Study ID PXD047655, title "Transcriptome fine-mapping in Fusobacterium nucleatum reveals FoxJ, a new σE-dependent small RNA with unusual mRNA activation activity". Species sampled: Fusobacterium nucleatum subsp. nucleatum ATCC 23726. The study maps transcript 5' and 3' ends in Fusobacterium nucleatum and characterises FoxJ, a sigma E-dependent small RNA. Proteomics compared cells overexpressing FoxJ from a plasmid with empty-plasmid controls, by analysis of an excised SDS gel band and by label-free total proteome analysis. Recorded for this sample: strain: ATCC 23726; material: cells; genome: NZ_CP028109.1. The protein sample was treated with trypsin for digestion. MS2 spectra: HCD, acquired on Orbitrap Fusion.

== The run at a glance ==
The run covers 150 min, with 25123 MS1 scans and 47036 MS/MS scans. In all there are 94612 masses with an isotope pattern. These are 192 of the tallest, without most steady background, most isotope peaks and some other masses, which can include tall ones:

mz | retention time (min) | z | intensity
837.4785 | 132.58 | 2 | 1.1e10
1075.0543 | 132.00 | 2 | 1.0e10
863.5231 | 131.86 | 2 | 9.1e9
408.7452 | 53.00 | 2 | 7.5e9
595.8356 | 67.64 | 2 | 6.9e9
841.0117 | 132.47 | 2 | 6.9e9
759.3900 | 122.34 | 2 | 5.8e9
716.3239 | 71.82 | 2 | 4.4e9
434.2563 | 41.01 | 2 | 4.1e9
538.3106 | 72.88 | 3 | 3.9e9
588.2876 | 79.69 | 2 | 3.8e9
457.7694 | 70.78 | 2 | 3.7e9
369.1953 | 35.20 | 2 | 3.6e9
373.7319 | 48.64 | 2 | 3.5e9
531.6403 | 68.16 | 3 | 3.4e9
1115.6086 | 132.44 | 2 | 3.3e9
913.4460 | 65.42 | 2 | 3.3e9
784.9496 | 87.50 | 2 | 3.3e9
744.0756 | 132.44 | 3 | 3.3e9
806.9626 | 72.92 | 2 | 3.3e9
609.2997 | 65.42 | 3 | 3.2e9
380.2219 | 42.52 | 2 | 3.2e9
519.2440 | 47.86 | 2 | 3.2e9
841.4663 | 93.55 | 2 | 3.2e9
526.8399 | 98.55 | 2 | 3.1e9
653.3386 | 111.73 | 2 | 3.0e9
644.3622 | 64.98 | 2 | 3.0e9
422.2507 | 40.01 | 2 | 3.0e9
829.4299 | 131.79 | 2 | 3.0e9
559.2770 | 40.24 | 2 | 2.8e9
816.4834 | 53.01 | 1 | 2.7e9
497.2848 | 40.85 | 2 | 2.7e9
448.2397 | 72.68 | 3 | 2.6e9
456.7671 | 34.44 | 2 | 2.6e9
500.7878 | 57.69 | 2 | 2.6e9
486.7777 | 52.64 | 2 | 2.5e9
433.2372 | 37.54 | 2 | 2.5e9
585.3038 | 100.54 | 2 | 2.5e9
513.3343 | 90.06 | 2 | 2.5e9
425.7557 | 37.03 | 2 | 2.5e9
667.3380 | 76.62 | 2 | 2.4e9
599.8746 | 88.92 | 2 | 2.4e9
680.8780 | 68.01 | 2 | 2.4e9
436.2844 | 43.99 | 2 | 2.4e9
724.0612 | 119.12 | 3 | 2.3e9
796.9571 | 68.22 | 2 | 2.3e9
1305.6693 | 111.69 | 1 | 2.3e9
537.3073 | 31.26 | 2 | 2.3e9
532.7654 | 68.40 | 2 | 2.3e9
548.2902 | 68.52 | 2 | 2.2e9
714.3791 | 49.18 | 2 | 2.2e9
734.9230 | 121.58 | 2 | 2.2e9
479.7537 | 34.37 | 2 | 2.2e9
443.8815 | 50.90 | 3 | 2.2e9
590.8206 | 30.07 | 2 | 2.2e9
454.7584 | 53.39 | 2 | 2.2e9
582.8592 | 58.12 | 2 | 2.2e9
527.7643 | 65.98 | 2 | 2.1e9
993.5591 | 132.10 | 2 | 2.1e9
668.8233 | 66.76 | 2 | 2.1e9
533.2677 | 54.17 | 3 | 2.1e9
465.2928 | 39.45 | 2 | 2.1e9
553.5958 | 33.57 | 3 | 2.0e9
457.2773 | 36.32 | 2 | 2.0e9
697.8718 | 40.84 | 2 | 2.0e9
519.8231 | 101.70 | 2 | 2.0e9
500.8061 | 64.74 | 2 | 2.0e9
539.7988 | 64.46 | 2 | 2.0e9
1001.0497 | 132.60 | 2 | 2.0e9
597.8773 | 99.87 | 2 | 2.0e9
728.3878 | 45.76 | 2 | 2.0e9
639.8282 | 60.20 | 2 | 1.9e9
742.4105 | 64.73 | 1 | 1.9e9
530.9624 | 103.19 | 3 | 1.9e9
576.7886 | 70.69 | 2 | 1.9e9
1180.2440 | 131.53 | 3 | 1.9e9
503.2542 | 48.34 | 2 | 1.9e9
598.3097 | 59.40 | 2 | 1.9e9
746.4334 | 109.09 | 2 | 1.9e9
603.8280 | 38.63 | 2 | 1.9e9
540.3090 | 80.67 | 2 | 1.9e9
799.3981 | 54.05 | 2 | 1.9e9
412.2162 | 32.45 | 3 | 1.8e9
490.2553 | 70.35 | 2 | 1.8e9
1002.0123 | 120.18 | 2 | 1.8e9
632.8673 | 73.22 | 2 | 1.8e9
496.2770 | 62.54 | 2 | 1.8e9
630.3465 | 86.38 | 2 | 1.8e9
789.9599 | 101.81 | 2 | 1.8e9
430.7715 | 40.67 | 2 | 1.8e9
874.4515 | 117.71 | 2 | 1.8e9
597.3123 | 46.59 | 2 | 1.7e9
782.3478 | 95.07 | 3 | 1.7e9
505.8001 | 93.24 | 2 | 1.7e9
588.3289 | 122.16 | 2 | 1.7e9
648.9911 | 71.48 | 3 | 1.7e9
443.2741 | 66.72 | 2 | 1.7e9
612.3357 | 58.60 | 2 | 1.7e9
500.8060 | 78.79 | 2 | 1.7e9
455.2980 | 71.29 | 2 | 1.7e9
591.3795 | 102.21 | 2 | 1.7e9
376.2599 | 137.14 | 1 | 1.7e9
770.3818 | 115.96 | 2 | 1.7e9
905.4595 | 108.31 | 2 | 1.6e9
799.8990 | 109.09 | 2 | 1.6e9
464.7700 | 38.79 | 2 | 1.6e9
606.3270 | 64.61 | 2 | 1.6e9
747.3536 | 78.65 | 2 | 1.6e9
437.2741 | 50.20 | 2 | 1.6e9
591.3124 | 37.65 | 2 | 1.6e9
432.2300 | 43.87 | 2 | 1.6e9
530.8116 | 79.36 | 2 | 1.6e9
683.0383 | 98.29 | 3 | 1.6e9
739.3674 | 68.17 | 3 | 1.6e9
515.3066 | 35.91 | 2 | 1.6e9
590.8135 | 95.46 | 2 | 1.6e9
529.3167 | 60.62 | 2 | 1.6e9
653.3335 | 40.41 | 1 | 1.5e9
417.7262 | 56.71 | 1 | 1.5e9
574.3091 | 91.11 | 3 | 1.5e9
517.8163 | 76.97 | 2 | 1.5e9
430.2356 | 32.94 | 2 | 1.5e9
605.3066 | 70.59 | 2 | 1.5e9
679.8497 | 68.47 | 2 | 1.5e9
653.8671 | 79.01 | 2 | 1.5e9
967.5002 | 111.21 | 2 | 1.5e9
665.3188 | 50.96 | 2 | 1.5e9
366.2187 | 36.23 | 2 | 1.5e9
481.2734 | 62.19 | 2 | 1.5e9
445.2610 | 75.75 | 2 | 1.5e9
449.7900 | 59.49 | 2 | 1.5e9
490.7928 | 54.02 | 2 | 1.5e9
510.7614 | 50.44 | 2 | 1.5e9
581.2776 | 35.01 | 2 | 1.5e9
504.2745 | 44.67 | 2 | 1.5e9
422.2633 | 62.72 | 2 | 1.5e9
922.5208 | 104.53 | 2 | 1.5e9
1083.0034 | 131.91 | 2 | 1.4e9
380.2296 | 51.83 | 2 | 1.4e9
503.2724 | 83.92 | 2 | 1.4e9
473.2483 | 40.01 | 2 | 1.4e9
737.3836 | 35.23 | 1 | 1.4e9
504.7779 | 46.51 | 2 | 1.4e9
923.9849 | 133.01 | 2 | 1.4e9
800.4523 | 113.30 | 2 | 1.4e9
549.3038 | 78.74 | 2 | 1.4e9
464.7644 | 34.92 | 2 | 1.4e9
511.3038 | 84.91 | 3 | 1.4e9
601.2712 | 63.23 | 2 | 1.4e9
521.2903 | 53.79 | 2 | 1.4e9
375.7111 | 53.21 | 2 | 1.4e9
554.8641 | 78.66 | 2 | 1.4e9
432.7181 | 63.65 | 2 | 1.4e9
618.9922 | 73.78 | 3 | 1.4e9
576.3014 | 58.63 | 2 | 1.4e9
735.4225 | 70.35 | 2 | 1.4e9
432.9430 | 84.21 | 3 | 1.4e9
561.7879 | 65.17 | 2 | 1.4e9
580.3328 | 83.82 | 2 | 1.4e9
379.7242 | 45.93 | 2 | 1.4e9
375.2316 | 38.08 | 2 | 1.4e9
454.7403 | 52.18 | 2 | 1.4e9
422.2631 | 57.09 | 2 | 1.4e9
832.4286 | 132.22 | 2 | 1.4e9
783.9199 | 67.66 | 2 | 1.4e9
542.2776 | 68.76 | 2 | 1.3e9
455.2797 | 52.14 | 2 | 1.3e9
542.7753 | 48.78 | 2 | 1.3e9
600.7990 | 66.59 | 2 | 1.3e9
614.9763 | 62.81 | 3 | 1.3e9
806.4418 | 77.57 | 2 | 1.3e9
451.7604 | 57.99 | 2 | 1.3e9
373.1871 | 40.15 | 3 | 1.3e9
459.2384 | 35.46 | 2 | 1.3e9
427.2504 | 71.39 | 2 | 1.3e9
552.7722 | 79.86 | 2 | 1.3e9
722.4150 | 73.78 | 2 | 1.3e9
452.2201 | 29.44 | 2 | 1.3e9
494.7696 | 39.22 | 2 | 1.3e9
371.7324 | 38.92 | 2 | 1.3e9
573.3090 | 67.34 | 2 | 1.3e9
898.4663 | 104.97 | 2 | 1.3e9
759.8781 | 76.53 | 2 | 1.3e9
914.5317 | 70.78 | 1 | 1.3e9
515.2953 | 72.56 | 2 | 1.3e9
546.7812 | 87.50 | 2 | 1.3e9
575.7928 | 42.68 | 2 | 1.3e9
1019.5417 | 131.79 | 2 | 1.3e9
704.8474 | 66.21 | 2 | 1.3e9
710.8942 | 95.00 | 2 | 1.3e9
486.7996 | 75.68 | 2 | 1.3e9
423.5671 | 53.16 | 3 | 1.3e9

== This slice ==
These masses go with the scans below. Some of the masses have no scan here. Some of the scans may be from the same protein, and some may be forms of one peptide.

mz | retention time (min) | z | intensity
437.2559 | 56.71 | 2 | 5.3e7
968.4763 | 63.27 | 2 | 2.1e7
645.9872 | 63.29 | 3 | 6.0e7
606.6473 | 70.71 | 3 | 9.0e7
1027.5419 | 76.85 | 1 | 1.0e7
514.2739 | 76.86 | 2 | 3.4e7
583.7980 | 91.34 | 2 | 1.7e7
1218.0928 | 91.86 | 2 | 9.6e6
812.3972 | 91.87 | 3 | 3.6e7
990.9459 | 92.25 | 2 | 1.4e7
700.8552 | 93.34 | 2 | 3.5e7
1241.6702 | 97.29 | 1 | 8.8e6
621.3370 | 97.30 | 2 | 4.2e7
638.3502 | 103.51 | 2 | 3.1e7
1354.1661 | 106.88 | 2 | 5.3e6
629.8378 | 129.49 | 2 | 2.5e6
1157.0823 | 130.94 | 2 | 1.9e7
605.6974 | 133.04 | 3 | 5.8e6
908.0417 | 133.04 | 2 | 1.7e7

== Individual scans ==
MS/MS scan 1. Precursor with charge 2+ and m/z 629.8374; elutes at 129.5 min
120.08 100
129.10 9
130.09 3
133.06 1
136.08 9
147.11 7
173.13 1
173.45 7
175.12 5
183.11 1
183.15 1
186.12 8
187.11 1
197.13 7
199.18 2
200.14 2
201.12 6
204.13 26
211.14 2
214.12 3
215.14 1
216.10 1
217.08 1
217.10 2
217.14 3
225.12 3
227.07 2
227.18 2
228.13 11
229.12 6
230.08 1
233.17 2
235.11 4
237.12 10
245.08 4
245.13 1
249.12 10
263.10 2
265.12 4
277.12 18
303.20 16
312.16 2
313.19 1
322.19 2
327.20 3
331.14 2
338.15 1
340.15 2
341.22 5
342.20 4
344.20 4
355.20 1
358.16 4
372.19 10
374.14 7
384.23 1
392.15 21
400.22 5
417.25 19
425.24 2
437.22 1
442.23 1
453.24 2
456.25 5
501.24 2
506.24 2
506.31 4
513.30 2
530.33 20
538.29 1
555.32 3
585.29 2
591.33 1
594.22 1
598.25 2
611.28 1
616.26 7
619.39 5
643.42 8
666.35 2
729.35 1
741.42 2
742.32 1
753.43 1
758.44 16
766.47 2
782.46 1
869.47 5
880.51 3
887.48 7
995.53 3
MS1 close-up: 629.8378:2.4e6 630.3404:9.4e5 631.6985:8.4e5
Rank 1: [-17.0265]-QLFEDILNVGK
ID confidence: 99%
Interpreted peaks:
- 120.08: imm F
- 129.10: y1-H2O
- 130.09: y1-NH3
- 147.11: y1
- 186.12: y2-H2O
- 187.11: y2-NH3
- 197.13: a2
- 199.18: internal IL-CO
- 200.14: internal LN-CO
- 201.12: internal DI-CO
- 204.13: y2
- 214.12: internal NV
- 217.08: internal ED-CO
- 225.12: b2
- 227.07: internal ED-H2O
- 227.18: internal IL
- 228.13: internal LN
- 229.12: internal DI
- 245.08: internal ED
- 249.12: internal FE-CO
- 277.12: internal FE
- 303.20: y3
- 327.20: internal LNV
- 340.15: internal EDI-H2O
- 341.22: internal ILN
- 342.20: internal DIL
- 344.20: a3
- 358.16: internal EDI
- 372.19: b3
- 374.14: internal FED-H2O
- 384.23: internal LNVG
- 392.15: internal FED
- 400.22: y4-NH3
- 417.25: y4
- 456.25: internal DILN
- 501.24: b4
- 513.30: y5-NH3
- 530.33: y5
- 598.25: b5-H2O
- 616.26: b5
- 643.42: y6
- 729.35: b6
- 741.42: y7-NH3
- 758.44: y7
- 869.47: y8-H2O
- 887.48: y8

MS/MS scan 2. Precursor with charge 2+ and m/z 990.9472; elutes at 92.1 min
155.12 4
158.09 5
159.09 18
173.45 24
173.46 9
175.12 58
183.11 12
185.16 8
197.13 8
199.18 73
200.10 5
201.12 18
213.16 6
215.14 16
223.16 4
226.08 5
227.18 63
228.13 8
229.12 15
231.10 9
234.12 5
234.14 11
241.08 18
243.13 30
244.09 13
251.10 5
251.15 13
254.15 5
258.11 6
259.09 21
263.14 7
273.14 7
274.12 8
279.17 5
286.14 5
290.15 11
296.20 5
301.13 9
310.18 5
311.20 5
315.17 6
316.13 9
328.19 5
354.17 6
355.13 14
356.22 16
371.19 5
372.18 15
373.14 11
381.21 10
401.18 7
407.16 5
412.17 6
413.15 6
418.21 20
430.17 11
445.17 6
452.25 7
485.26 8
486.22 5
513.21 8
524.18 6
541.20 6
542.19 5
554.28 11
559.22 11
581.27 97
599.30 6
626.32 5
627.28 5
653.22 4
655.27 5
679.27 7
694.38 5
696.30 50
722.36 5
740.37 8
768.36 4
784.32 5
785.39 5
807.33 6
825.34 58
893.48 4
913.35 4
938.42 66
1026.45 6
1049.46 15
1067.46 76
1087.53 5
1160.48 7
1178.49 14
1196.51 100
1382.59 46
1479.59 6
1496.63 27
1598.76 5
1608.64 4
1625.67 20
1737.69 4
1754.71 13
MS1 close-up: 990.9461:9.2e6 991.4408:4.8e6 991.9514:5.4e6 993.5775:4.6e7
Rank 1: ILEENWEELEDYQDR
ID confidence: 99%
Interpreted peaks:
- 158.09: y1-NH3
- 159.09: imm W
- 175.12: y1
- 199.18: a2
- 215.14: internal LE-CO
- 226.08: internal EN-H2O
- 227.18: b2
- 231.10: internal EE-CO
- 241.08: internal EE-H2O
- 243.13: internal LE
- 244.09: internal EN
- 259.09: internal EE
- 273.14: internal NW-CO
- 290.15: y2
- 301.13: internal NW
- 316.13: internal WE
- 354.17: internal LEE-H2O
- 355.13: internal EEN-H2O
- 356.22: b3
- 372.18: internal LEE
- 373.14: internal EEN
- 401.18: y3-NH3
- 407.16: internal DYQ
- 412.17: internal ENW-H2O
- 418.21: y3
- 430.17: internal ENW
- 445.17: internal WEE
- 485.26: b4
- 486.22: internal LEEN
- 559.22: internal EENW
- 581.27: y4
- 599.30: b5
- 679.27: y5-NH3
- 696.30: y5
- 768.36: b6-NH3
- 785.39: b6
- 807.33: y6-H2O
- 825.34: y6
- 938.42: y7
- 1049.46: y8-H2O
- 1067.46: y8
- 1178.49: y9-H2O
- 1196.51: y9
- 1382.59: y10
- 1496.63: y11
- 1608.64: y12-NH3
- 1625.67: y12
- 1737.69: y13-NH3
- 1754.71: y13

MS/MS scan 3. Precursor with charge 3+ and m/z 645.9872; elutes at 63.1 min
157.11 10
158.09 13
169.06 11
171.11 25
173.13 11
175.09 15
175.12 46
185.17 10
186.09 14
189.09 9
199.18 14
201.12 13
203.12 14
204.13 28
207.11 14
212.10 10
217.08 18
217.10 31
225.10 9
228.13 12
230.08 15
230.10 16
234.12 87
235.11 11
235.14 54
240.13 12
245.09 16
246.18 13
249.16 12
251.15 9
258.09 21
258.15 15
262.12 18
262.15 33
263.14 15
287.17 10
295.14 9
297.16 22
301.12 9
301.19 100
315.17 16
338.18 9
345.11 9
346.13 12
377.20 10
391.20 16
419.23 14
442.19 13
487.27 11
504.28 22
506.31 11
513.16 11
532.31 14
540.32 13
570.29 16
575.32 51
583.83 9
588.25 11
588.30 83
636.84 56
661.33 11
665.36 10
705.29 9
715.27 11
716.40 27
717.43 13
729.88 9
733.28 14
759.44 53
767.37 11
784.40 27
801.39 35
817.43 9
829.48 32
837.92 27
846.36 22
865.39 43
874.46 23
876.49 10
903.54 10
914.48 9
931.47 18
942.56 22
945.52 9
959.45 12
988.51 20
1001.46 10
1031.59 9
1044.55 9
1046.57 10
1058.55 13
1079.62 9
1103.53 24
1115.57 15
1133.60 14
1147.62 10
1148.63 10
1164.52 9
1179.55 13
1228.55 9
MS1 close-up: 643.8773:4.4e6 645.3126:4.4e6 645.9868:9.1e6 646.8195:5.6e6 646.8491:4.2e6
Rank 1: NFSEEYSHIIKPNTEK
ID confidence: 99%
Interpreted peaks:
- 234.12: a2
- 245.09: b2-NH3
- 258.15: y2-H2O
- 262.12: b2
- 338.18: internal SHI
- 346.13: internal SEE
- 377.20: y3
- 442.19: internal PNTE
- 540.32: y9^2
- 570.29: y5-H2O
- 575.32: y10-NH3^2
- 583.83: y10^2
- 588.30: y5
- 665.36: y11^2
- 716.40: y6
- 729.88: y12^2
- 829.48: y7
- 837.92: y14^2
- 942.56: y8
- 1079.62: y9
Likely also present: ANDNDLAALESR (2+, m/z 644.81): y1 175.12, b2 186.09, y2 262.15, b3 301.12, y3 391.20, y4 504.28, y7 759.44, y8 874.46, y9 988.51, y10 1103.53

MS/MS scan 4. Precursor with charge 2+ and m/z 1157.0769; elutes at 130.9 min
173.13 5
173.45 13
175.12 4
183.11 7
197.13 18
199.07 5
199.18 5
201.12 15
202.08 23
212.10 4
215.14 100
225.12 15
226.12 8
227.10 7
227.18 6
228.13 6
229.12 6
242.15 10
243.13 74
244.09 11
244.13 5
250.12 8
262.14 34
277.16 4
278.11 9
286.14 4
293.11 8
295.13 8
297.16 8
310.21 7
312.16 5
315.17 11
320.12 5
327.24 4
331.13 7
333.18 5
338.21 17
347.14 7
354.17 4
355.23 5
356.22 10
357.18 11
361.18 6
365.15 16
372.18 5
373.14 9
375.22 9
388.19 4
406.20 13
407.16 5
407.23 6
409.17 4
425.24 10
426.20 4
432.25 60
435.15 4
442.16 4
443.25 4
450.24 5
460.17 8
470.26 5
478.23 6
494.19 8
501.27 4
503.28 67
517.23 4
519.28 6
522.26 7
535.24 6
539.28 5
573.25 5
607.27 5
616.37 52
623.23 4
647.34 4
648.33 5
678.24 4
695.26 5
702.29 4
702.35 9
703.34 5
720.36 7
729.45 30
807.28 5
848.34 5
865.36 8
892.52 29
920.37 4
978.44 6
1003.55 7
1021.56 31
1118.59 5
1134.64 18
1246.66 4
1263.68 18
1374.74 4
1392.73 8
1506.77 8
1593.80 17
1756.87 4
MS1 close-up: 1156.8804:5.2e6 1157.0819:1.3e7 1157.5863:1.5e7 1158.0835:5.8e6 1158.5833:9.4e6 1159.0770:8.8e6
Rank 1: EIISNYSNEEIEYLLAGLDK
ID confidence: 99%
Interpreted peaks:
- 173.13: internal IS-CO
- 183.11: internal IS-H2O
- 199.18: internal II-CO
- 201.12: internal IS
- 202.08: internal SN
- 215.14: a2
- 225.12: b2-H2O
- 227.18: internal II
- 229.12: internal LD
- 242.15: internal LAG
- 243.13: b2
- 244.09: internal NE
- 244.13: y2-H2O
- 250.12: internal NY-CO
- 262.14: y2
- 277.16: internal YL
- 278.11: internal NY
- 286.14: internal GLD
- 293.11: internal EY
- 297.16: internal ISN-H2O
- 315.17: internal ISN
- 331.13: internal SNE
- 338.21: b3-H2O
- 347.14: internal SNY-H2O
- 354.17: internal EEI-H2O
- 355.23: internal LLAG
- 356.22: b3
- 357.18: internal AGLD
- 365.15: internal SNY
- 372.18: internal EEI
- 373.14: internal NEE
- 375.22: y3
- 388.19: internal IEY-H2O
- 406.20: internal IEY
- 425.24: b4-H2O
- 432.25: y4
- 443.25: b4
- 460.17: internal SNEE
- 478.23: internal ISNY
- 494.19: internal YSNE
- 503.28: y5
- 519.28: internal IEYL
- 535.24: internal EIEY
- 539.28: b5-H2O
- 616.37: y6
- 702.35: b6-H2O
- 720.36: b6
- 729.45: y7
- 892.52: y8
- 1003.55: y9-H2O
- 1021.56: y9
- 1134.64: y10
- 1246.66: y11-NH3
- 1263.68: y11
- 1392.73: y12
- 1506.77: y13
- 1593.80: y14
- 1756.87: y15

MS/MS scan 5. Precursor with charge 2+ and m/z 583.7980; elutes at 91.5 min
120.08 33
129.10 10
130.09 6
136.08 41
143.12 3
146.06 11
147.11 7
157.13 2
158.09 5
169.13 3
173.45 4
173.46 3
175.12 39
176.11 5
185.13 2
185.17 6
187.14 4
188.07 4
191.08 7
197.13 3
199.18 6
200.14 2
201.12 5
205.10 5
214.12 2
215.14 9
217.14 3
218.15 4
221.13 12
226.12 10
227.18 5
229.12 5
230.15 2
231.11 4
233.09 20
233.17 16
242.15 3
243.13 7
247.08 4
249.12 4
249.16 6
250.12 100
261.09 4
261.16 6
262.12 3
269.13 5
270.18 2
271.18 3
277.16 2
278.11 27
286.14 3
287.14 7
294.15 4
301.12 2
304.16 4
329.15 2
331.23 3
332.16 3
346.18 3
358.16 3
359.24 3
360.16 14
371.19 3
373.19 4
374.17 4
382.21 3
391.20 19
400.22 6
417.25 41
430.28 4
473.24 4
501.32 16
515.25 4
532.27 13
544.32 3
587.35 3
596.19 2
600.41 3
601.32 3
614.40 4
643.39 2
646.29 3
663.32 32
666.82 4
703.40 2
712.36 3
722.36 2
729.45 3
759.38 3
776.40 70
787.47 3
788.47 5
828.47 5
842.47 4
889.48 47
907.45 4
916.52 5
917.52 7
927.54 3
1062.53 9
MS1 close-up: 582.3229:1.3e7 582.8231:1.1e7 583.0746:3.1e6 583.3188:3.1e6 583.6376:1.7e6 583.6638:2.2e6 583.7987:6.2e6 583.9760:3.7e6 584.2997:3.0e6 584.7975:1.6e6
Rank 1: NYILMDLER
ID confidence: 99%
Interpreted peaks:
- 136.08: imm Y
- 158.09: y1-NH3
- 175.12: y1
- 199.18: internal IL-CO
- 201.12: internal DL-CO
- 215.14: internal LE-CO
- 227.18: internal IL
- 229.12: internal DL
- 243.13: internal LE
- 247.08: internal MD
- 249.16: internal YI-CO
- 250.12: a2
- 261.09: b2-NH3
- 277.16: internal YI
- 278.11: b2
- 287.14: y2-NH3
- 304.16: y2
- 332.16: y5^2
- 358.16: internal DLE
- 360.16: internal LMD
- 373.19: b3-H2O
- 374.17: b3-NH3
- 391.20: b3
- 400.22: y3-NH3
- 417.25: y3
- 473.24: internal ILMD
- 515.25: y4-NH3
- 532.27: y4
- 646.29: y5-NH3
- 663.32: y5
- 759.38: y6-NH3
- 776.40: y6
- 889.48: y7

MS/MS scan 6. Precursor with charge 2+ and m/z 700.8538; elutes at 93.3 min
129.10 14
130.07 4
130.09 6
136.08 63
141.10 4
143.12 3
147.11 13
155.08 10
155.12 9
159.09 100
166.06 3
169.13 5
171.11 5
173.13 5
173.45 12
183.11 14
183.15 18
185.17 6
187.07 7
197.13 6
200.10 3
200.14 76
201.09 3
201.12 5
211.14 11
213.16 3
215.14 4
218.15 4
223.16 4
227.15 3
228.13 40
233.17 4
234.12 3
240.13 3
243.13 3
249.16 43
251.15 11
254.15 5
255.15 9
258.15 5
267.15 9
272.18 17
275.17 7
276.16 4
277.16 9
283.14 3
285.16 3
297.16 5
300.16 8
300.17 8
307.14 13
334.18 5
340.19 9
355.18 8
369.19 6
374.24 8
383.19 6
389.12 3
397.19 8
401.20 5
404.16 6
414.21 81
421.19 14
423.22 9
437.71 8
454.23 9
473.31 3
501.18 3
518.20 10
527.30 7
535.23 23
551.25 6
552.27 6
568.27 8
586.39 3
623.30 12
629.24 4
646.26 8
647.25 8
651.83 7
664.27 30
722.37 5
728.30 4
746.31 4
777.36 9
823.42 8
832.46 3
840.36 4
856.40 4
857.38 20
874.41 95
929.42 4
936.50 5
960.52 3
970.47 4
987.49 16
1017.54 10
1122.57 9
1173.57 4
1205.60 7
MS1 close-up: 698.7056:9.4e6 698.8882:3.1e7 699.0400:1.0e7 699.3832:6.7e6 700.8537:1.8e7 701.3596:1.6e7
Rank 1: NLWLPIENNC[+57.0215]K
ID confidence: 99%
Interpreted peaks:
- 129.10: y1-H2O
- 130.09: y1-NH3
- 147.11: y1
- 159.09: imm W
- 183.15: internal LP-CO
- 200.14: a2
- 211.14: internal LP
- 215.14: internal IE-CO
- 228.13: b2
- 243.13: internal IE
- 272.18: internal LW-CO
- 300.17: internal LW
- 307.14: y2
- 340.19: internal PIE
- 389.12: internal NNC[+57.0215]
- 397.19: b3-NH3
- 404.16: y3-NH3
- 414.21: b3
- 421.19: y3
- 437.71: y7^2
- 454.23: internal PIEN
- 518.20: y4-NH3
- 527.30: b4
- 535.23: y4
- 568.27: internal PIENN
- 646.26: y5-H2O
- 647.25: y5-NH3
- 664.27: y5
- 728.30: internal PIENNC[+57.0215]
- 777.36: y6
- 856.40: y7-H2O
- 857.38: y7-NH3
- 874.41: y7
- 970.47: y8-NH3
- 987.49: y8
- 1173.57: y9
Likely also present: VPGMGGAMDLVVGAK (2+, m/z 701.36): b2 197.13, y2 218.15, b3 254.15, y3 275.17, y4 374.24, y5 473.31, y6 586.39, y8 832.46, b10 929.42, y10 960.52, y11 1017.54, y13 1205.60

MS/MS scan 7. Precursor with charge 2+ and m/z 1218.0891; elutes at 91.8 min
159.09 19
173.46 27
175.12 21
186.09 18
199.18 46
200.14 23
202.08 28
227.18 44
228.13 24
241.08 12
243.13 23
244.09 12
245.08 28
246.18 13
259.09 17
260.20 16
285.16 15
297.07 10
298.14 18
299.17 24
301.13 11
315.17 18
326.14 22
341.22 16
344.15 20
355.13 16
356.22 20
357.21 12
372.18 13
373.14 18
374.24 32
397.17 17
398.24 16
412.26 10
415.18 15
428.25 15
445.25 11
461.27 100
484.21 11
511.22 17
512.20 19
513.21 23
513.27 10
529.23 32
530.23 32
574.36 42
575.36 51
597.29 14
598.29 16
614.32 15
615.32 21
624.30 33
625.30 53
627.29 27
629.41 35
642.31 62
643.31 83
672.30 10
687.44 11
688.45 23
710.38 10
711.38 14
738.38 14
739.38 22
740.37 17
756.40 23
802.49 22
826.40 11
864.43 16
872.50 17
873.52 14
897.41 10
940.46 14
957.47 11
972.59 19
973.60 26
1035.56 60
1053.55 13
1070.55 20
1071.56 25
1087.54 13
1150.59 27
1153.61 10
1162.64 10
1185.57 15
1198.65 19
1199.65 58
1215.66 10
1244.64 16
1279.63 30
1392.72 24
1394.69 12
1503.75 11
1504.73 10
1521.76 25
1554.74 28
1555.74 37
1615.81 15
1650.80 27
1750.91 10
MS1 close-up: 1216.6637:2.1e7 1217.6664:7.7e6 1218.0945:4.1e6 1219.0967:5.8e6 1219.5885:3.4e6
Relative to scan 2, the neutral mass is about 454.28 Da heavier. Shared peaks include scan 2's b2 and b3. Moved by the same mass: that scan's y1 to 629.41 (y5 here), y3 to 872.50 (y7 here), y4 to 1035.56 (y8 here), y5 to 1150.59 (y9 here), y6 to 1279.63 (y10 here).
Rank 1: ILEENWEELEDYQDRNIVK
ID confidence: 99%
Interpreted peaks:
- 159.09: imm W
- 199.18: a2
- 227.18: b2
- 246.18: y2
- 356.22: b3
- 629.41: y5
- 872.50: y7
- 897.41: b7-NH3
- 1035.56: y8
- 1150.59: y9
- 1279.63: y10
- 1392.72: y11
- 1503.75: y12-H2O
- 1504.73: y12-NH3
- 1521.76: y12
- 1650.80: y13

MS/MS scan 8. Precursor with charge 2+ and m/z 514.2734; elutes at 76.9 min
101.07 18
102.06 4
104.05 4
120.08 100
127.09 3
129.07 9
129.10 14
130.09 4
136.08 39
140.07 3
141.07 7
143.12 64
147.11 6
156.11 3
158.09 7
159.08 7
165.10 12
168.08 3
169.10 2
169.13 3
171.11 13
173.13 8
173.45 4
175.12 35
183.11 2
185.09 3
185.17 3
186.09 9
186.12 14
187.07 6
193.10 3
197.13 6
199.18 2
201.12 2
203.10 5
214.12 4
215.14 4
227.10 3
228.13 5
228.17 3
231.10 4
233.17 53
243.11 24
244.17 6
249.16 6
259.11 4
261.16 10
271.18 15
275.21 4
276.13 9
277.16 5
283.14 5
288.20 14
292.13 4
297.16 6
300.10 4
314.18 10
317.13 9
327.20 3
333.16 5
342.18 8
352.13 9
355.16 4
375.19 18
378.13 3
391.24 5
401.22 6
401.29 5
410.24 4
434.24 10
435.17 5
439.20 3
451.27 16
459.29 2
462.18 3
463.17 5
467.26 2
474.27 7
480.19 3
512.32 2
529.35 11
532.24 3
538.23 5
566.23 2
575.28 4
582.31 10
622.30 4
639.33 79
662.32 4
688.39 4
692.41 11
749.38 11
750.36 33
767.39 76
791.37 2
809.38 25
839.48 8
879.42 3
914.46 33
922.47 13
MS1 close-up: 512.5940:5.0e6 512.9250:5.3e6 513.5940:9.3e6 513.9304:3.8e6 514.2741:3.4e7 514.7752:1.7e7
Rank 1: IFQGMYLR
ID confidence: 99%
Interpreted peaks:
- 101.07: imm Q
- 104.05: imm M
- 120.08: imm F
- 136.08: imm Y
- 158.09: y1-NH3
- 175.12: y1
- 186.09: internal QG
- 233.17: a2
- 249.16: internal YL-CO
- 261.16: b2
- 271.18: y2-NH3
- 276.13: internal FQ
- 277.16: internal YL
- 283.14: y4-NH3^2
- 288.20: y2
- 317.13: internal QGM
- 333.16: internal FQG
- 352.13: internal GMY
- 434.24: y3-NH3
- 451.27: y3
- 480.19: internal QGMY
- 582.31: y4
- 622.30: y5-NH3
- 639.33: y5
- 750.36: y6-NH3
- 767.39: y6
- 914.46: y7

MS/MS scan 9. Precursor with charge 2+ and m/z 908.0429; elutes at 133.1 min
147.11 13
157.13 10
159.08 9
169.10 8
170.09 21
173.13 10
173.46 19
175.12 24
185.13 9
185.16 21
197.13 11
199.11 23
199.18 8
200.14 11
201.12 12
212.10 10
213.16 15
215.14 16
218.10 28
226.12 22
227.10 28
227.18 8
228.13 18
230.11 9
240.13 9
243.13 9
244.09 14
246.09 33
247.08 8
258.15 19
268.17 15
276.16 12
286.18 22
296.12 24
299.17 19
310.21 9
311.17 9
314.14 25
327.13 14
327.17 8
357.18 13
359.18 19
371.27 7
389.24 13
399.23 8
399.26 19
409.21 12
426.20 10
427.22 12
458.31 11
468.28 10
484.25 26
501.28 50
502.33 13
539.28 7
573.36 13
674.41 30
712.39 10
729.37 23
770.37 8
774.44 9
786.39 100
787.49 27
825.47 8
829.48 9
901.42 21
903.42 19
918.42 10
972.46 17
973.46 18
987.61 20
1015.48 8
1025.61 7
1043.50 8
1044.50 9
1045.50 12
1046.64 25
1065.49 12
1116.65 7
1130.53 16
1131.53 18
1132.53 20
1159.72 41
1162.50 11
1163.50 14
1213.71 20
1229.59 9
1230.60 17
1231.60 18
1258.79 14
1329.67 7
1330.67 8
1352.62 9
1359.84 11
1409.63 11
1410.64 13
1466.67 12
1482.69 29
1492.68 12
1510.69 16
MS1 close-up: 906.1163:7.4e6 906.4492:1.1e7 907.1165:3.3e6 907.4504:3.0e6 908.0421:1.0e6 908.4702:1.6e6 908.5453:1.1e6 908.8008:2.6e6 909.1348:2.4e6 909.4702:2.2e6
Rank 1: VLDQTVINTFLIGILR
ID confidence: 90%
Interpreted peaks:
- 175.12: y1
- 185.16: a2
- 213.16: b2
- 458.31: y4
- 539.28: b5-H2O
- 1046.64: y9
- 1159.72: y10
- 1258.79: y11
- 1359.84: y12

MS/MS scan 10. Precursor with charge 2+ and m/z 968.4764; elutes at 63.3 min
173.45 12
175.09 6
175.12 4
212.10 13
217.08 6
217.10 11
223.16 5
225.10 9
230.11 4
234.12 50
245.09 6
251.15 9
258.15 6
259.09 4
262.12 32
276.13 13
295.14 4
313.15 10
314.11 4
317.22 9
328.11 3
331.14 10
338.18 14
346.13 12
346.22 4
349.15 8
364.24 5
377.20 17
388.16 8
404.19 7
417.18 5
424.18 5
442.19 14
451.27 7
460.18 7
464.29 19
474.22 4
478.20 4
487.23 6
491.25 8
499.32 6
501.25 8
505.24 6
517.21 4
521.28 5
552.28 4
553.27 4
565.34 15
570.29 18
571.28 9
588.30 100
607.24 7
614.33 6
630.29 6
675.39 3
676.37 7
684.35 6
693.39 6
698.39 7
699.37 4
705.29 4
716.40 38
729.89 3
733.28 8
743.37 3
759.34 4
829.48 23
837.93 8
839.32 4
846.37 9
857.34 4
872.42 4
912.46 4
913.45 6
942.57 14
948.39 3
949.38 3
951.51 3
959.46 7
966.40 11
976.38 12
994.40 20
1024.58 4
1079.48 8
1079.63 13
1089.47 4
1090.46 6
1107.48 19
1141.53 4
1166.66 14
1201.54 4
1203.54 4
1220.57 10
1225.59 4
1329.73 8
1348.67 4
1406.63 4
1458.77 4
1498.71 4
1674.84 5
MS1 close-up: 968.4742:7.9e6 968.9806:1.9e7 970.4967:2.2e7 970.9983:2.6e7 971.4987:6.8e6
Same neutral mass as scan 3, at another charge and at about the same time. Recurring here: scan 3's y3, y5, y6, y7, y8, y9, y12^2 and y14^2.
Rank 1: NFSEEYSHIIKPNTEK
ID confidence: 99%
Interpreted peaks:
- 212.10: internal PN
- 217.08: internal SE
- 223.16: internal HI-CO
- 225.10: internal SH
- 234.12: a2
- 245.09: b2-NH3
- 251.15: internal HI
- 258.15: y2-H2O
- 259.09: internal EE
- 262.12: b2
- 295.14: internal PNT-H2O
- 313.15: internal PNT
- 328.11: internal SEE-H2O
- 331.14: b3-H2O
- 338.18: internal SHI
- 346.13: internal SEE
- 349.15: b3
- 364.24: internal HII
- 377.20: y3
- 388.16: internal YSH
- 442.19: internal PNTE
- 451.27: internal SHII
- 460.18: b4-H2O
- 474.22: y4-NH3
- 478.20: b4
- 491.25: y4
- 501.25: internal YSHI
- 517.21: internal EYSH
- 570.29: y5-H2O
- 571.28: y5-NH3
- 588.30: y5
- 607.24: b5
- 698.39: y6-H2O
- 699.37: y6-NH3
- 716.40: y6
- 729.89: y12^2
- 829.48: y7
- 837.93: y14^2
- 839.32: b7-H2O
- 857.34: b7
- 942.57: y8
- 966.40: a8
- 976.38: b8-H2O
- 994.40: b8
- 1079.48: a9
- 1079.63: y9
- 1089.47: b9-H2O
- 1090.46: b9-NH3
- 1107.48: b9
- 1166.66: y10
- 1203.54: b10-NH3
- 1220.57: b10
- 1329.73: y11
- 1348.67: b11
- 1458.77: y12
- 1674.84: y14

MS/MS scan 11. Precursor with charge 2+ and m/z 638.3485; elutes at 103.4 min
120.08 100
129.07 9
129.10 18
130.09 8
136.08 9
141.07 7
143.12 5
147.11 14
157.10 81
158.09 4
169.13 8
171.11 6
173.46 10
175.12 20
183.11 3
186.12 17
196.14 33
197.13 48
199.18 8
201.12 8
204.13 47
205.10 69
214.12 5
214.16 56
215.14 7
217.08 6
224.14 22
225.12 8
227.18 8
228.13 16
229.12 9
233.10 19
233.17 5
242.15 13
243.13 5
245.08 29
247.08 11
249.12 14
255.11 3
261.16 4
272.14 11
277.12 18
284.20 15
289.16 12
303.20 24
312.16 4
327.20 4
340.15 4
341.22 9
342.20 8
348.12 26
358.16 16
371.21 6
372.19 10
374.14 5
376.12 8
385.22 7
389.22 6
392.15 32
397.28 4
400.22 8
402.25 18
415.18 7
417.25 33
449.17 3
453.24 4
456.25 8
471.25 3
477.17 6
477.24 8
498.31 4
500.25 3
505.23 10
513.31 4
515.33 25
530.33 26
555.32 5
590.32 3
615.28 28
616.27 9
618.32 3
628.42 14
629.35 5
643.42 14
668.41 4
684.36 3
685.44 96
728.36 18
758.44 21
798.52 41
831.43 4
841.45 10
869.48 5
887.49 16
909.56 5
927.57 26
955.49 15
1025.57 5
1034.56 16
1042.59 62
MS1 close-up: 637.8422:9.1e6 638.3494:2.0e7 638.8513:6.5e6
Relative to scan 1, this peptide measures about 17.02 Da heavier. Recurring here: that scan's y1, y2, y3, y4, y5, y6, y7 and y8. Moved by the same mass: that scan's b2 to 242.15, b3 to 389.22.
Rank 1: QLFEDILNVGK
ID confidence: 99%
Interpreted peaks:
- 120.08: imm F
- 129.10: y1-H2O
- 130.09: y1-NH3
- 147.11: y1
- 186.12: y2-H2O
- 204.13: y2
- 214.16: a2
- 224.14: b2-H2O
- 225.12: b2-NH3
- 242.15: b2
- 303.20: y3
- 327.20: internal LNV
- 340.15: internal EDI-H2O
- 341.22: internal ILN
- 342.20: internal DIL
- 358.16: internal EDI
- 371.21: b3-H2O
- 372.19: b3-NH3
- 374.14: internal FED-H2O
- 389.22: b3
- 392.15: internal FED
- 400.22: y4-NH3
- 417.25: y4
- 456.25: internal DILN
- 471.25: internal EDIL
- 500.25: b4-H2O
- 505.23: internal LFED
- 513.31: y5-NH3
- 530.33: y5
- 615.28: b5-H2O
- 629.35: p-H2O^2
- 643.42: y6
- 728.36: b6-H2O
- 758.44: y7
- 841.45: b7-H2O
- 869.48: y8-H2O
- 887.49: y8
- 955.49: b8-H2O
- 1034.56: y9
Likely also present: TMDELGLLLNR (2+, m/z 637.84): y1 175.12, b2 233.10, y2 289.16, b3 348.12, y3 402.25, b4 477.17, y4 515.33, y5 628.42, y6 685.44, y7 798.52, y8 927.57, y9 1042.59

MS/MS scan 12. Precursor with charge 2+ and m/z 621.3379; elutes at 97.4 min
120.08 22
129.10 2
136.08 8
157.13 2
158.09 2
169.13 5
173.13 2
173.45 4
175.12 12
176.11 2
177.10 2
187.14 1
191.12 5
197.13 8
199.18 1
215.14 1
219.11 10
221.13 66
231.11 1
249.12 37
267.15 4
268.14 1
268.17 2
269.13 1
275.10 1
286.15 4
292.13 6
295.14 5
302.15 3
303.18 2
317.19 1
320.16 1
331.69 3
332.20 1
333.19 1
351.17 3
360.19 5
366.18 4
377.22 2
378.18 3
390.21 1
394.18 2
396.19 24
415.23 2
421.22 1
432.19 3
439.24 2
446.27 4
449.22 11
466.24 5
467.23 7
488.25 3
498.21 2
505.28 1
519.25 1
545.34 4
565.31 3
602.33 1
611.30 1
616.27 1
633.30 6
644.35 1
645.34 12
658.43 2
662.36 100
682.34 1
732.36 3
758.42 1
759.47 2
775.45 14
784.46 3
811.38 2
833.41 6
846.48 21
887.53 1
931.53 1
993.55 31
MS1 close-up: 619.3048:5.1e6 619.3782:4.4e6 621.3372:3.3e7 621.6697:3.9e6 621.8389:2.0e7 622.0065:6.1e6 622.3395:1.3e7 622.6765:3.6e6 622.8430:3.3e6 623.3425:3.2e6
Rank 1: TFFAIPVYQR
ID confidence: 99%
Interpreted peaks:
- 120.08: imm F
- 136.08: imm Y
- 158.09: y1-NH3
- 169.13: internal PV-CO
- 175.12: y1
- 191.12: internal FA-CO
- 197.13: internal PV
- 219.11: internal FA
- 221.13: a2
- 231.11: b2-H2O
- 249.12: b2
- 267.15: internal FF-CO
- 286.15: y2-NH3
- 292.13: internal YQ
- 295.14: internal FF
- 303.18: y2
- 331.69: y5^2
- 332.20: internal FAI
- 360.19: internal PVY
- 366.18: internal FFA
- 378.18: b3-H2O
- 396.19: b3
- 415.23: y7-NH3^2
- 439.24: a4
- 449.22: b4-H2O
- 466.24: y3
- 467.23: b4
- 488.25: internal PVYQ
- 565.31: y4
- 645.34: y5-NH3
- 662.36: y5
- 758.42: b7-H2O
- 775.45: y6
- 846.48: y7
- 993.55: y8

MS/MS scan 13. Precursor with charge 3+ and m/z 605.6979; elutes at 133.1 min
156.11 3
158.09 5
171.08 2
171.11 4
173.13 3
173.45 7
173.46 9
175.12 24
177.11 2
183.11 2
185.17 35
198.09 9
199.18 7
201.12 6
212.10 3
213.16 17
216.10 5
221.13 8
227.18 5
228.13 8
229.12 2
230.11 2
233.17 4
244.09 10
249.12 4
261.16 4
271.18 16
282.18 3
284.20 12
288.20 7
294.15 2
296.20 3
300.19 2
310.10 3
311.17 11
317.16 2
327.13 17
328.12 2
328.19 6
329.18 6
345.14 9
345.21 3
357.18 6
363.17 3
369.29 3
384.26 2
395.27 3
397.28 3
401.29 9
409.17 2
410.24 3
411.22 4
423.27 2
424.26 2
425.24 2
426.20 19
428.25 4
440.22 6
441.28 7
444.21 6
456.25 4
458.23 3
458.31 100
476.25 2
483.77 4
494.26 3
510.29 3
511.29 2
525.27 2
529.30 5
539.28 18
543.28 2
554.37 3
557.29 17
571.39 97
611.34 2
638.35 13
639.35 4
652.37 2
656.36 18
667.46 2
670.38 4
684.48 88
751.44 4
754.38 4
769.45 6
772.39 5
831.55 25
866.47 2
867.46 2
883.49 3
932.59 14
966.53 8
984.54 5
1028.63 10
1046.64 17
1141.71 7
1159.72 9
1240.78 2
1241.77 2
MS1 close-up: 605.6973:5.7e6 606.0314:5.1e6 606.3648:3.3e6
Same neutral mass as scan 9, in a different charge state and at about the same time. Shared peaks include scan 9's b2, y1, y4, y9 and y10.
Rank 1: VLDQTVINTFLIGILR
ID confidence: 99%
Interpreted peaks:
- 158.09: y1-NH3
- 171.11: internal IG
- 173.13: internal TV-CO
- 175.12: y1
- 183.11: internal TV-H2O
- 185.17: a2
- 198.09: internal NT-H2O
- 199.18: internal LI-CO
- 201.12: internal TV
- 212.10: internal QT-H2O
- 213.16: b2
- 216.10: internal NT
- 221.13: internal TF-CO
- 227.18: internal LI
- 228.13: internal IN
- 229.12: internal LD
- 230.11: internal QT
- 233.17: internal FL-CO
- 244.09: internal DQ
- 249.12: internal TF
- 261.16: internal FL
- 271.18: y2-NH3
- 284.20: internal LIG
- 288.20: y2
- 300.19: a3
- 311.17: internal QTV-H2O
- 327.13: internal DQT-H2O
- 328.19: b3
- 329.18: internal QTV
- 345.14: internal DQT
- 357.18: internal LDQ
- 363.17: internal NTF
- 384.26: y3-NH3
- 397.28: internal LIGI
- 401.29: y3
- 428.25: a4
- 441.28: y4-NH3
- 444.21: internal DQTV
- 456.25: b4
- 458.31: y4
- 476.25: internal INTF
- 529.30: a5
- 539.28: b5-H2O
- 554.37: y5-NH3
- 557.29: b5
- 571.39: y5
- 638.35: b6-H2O
- 656.36: b6
- 667.46: y6-NH3
- 684.48: y6
- 751.44: b7-H2O
- 769.45: b7
- 831.55: y7
- 866.47: b8-NH3
- 883.49: b8
- 932.59: y8
- 966.53: b9-H2O
- 984.54: b9
- 1028.63: y9-H2O
- 1046.64: y9
- 1141.71: y10-H2O
- 1159.72: y10
- 1240.78: y11-H2O
- 1241.77: y11-NH3

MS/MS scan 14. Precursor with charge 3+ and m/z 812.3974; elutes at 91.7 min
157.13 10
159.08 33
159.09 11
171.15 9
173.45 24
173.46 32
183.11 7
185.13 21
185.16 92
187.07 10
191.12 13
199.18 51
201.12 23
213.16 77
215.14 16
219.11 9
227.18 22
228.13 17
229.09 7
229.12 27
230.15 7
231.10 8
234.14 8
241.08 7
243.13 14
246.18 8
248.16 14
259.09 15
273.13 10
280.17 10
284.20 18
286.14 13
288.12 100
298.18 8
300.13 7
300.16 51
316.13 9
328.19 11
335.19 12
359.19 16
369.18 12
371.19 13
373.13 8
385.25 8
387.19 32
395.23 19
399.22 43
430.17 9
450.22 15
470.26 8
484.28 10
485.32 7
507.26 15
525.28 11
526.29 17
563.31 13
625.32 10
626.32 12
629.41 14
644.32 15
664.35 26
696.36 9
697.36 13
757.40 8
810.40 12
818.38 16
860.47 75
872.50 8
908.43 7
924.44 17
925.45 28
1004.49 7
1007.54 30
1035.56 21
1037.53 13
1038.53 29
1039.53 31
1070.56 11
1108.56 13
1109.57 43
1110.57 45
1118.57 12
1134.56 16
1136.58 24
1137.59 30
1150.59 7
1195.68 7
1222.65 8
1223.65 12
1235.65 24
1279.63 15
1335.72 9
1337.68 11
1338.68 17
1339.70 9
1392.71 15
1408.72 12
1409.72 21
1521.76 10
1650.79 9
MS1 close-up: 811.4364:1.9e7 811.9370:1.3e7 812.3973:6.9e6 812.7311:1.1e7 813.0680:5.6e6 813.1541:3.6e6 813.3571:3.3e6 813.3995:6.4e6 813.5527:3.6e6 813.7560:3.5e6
The same neutral mass as scan 7, at another charge and at about the same time. Shared peaks include scan 7's y5, y7, y8, y9, y10, y11, y12 and y13.
Rank 1: ILEENWEELEDYQDRNIVK
ID confidence: 90%
Interpreted peaks:
- 159.09: imm W
- 199.18: a2
- 227.18: b2
- 246.18: y2
- 629.41: y5
- 872.50: y7
- 1035.56: y8
- 1150.59: y9
- 1279.63: y10
- 1392.71: y11
- 1521.76: y12
- 1650.79: y13
Likely also present: TGEVVEFPVTLDTSK (2+, m/z 811.42): b2 159.08, y2 234.14, b3 288.12, y3 335.19, b4 387.19, y4 450.22, y5 563.31, y6 664.35, y8 860.47, y9 1007.54, y10 1136.58, y11 1235.65

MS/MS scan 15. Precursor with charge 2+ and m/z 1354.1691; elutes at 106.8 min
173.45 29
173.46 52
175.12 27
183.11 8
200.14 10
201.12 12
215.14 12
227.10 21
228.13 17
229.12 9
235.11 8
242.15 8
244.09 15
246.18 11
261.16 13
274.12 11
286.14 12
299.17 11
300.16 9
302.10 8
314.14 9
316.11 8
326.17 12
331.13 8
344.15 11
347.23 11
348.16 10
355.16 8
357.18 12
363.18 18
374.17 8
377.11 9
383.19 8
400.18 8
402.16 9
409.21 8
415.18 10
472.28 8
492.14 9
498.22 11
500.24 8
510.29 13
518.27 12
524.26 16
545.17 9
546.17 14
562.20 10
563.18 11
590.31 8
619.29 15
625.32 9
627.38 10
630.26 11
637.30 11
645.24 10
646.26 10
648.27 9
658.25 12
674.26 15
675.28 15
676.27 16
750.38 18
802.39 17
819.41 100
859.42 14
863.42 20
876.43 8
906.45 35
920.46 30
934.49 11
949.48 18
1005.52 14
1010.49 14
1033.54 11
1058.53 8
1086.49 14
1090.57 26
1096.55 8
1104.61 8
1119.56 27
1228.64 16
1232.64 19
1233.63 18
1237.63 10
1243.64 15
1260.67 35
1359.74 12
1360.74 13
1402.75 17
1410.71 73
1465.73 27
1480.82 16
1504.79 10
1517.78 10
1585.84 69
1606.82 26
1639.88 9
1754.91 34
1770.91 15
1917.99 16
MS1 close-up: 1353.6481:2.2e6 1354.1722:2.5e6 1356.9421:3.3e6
Rank 1: no peptide assigned

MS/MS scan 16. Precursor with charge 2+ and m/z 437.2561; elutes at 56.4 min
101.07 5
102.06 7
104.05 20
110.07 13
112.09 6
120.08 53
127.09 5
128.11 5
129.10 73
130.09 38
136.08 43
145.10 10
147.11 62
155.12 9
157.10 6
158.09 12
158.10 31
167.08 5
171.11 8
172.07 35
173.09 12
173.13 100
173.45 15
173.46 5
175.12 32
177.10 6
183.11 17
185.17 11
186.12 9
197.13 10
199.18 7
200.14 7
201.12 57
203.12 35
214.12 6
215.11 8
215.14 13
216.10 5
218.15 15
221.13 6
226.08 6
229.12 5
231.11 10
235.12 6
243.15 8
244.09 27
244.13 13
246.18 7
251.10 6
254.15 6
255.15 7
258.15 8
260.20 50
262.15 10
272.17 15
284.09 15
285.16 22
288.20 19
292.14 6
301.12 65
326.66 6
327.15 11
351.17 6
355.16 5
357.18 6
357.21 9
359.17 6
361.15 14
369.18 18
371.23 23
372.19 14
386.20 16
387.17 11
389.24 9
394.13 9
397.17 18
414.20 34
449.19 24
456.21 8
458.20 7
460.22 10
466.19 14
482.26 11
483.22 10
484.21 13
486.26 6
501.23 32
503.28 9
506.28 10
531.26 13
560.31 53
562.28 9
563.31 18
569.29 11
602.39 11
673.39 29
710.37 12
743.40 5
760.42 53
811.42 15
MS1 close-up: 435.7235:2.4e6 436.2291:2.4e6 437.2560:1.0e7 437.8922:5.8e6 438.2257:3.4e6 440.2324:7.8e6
Rank 1: ISLGNEIK
ID confidence: 99%
Interpreted peaks:
- 102.06: imm E
- 129.10: y1-H2O
- 130.09: y1-NH3
- 147.11: y1
- 173.13: a2
- 183.11: b2-H2O
- 201.12: b2
- 258.15: internal SLG
- 260.20: y2
- 285.16: internal LGN
- 301.12: internal GNE
- 357.18: internal NEI
- 371.23: b4
- 372.19: internal SLGN
- 389.24: y3
- 414.20: internal LGNE
- 486.26: y4-NH3
- 503.28: y4
- 560.31: y5
- 673.39: y6
- 710.37: b7-NH3
- 743.40: y7-NH3
- 760.42: y7

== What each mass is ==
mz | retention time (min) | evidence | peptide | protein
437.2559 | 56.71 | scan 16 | ISLGNEIK | DUF4357 domain-containing protein (D5RDP3)
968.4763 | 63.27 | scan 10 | NFSEEYSHIIKPNTEK | DUF4357 domain-containing protein (D5RDP3)
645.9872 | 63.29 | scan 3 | NFSEEYSHIIKPNTEK | DUF4357 domain-containing protein (D5RDP3)
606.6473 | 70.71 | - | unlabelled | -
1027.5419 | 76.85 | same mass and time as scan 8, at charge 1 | IFQGMYLR | DUF4357 domain-containing protein (D5RDP3)
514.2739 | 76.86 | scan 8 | IFQGMYLR | DUF4357 domain-containing protein (D5RDP3)
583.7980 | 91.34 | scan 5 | NYILMDLER | DUF4357 domain-containing protein (D5RDP3)
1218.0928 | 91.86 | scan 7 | ILEENWEELEDYQDRNIVK | DUF4357 domain-containing protein (D5RDP3)
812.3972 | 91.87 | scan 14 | ILEENWEELEDYQDRNIVK | DUF4357 domain-containing protein (D5RDP3)
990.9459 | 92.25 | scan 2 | ILEENWEELEDYQDR | DUF4357 domain-containing protein (D5RDP3)
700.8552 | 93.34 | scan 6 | NLWLPIENNC[+57.0215]K | DUF4357 domain-containing protein (D5RDP3)
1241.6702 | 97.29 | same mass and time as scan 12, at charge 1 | TFFAIPVYQR | DUF4357 domain-containing protein (D5RDP3)
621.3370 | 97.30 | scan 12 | TFFAIPVYQR | DUF4357 domain-containing protein (D5RDP3)
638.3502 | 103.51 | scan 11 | QLFEDILNVGK | DUF4357 domain-containing protein (D5RDP3)
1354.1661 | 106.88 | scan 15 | unlabelled | -
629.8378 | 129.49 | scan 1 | [-17.0265]-QLFEDILNVGK | DUF4357 domain-containing protein (D5RDP3)
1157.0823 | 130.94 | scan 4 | EIISNYSNEEIEYLLAGLDK | DUF4357 domain-containing protein (D5RDP3)
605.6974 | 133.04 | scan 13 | VLDQTVINTFLIGILR | DUF4357 domain-containing protein (D5RDP3)
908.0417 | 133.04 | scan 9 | VLDQTVINTFLIGILR | DUF4357 domain-containing protein (D5RDP3)

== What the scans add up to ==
- Scans 1, 2, 3, 4, 5, 6, 7, 8, 9, 10, 11, 12, 13, 14 and 16: 11 peptides of DUF4357 domain-containing protein (HMPREF0397_1328, D5RDP3). These scans cover residues 17-26, 37-47, 139-157, 164-183, 220-228, 237-255, 300-315, 328-343 and 382-389 of its 671 residues.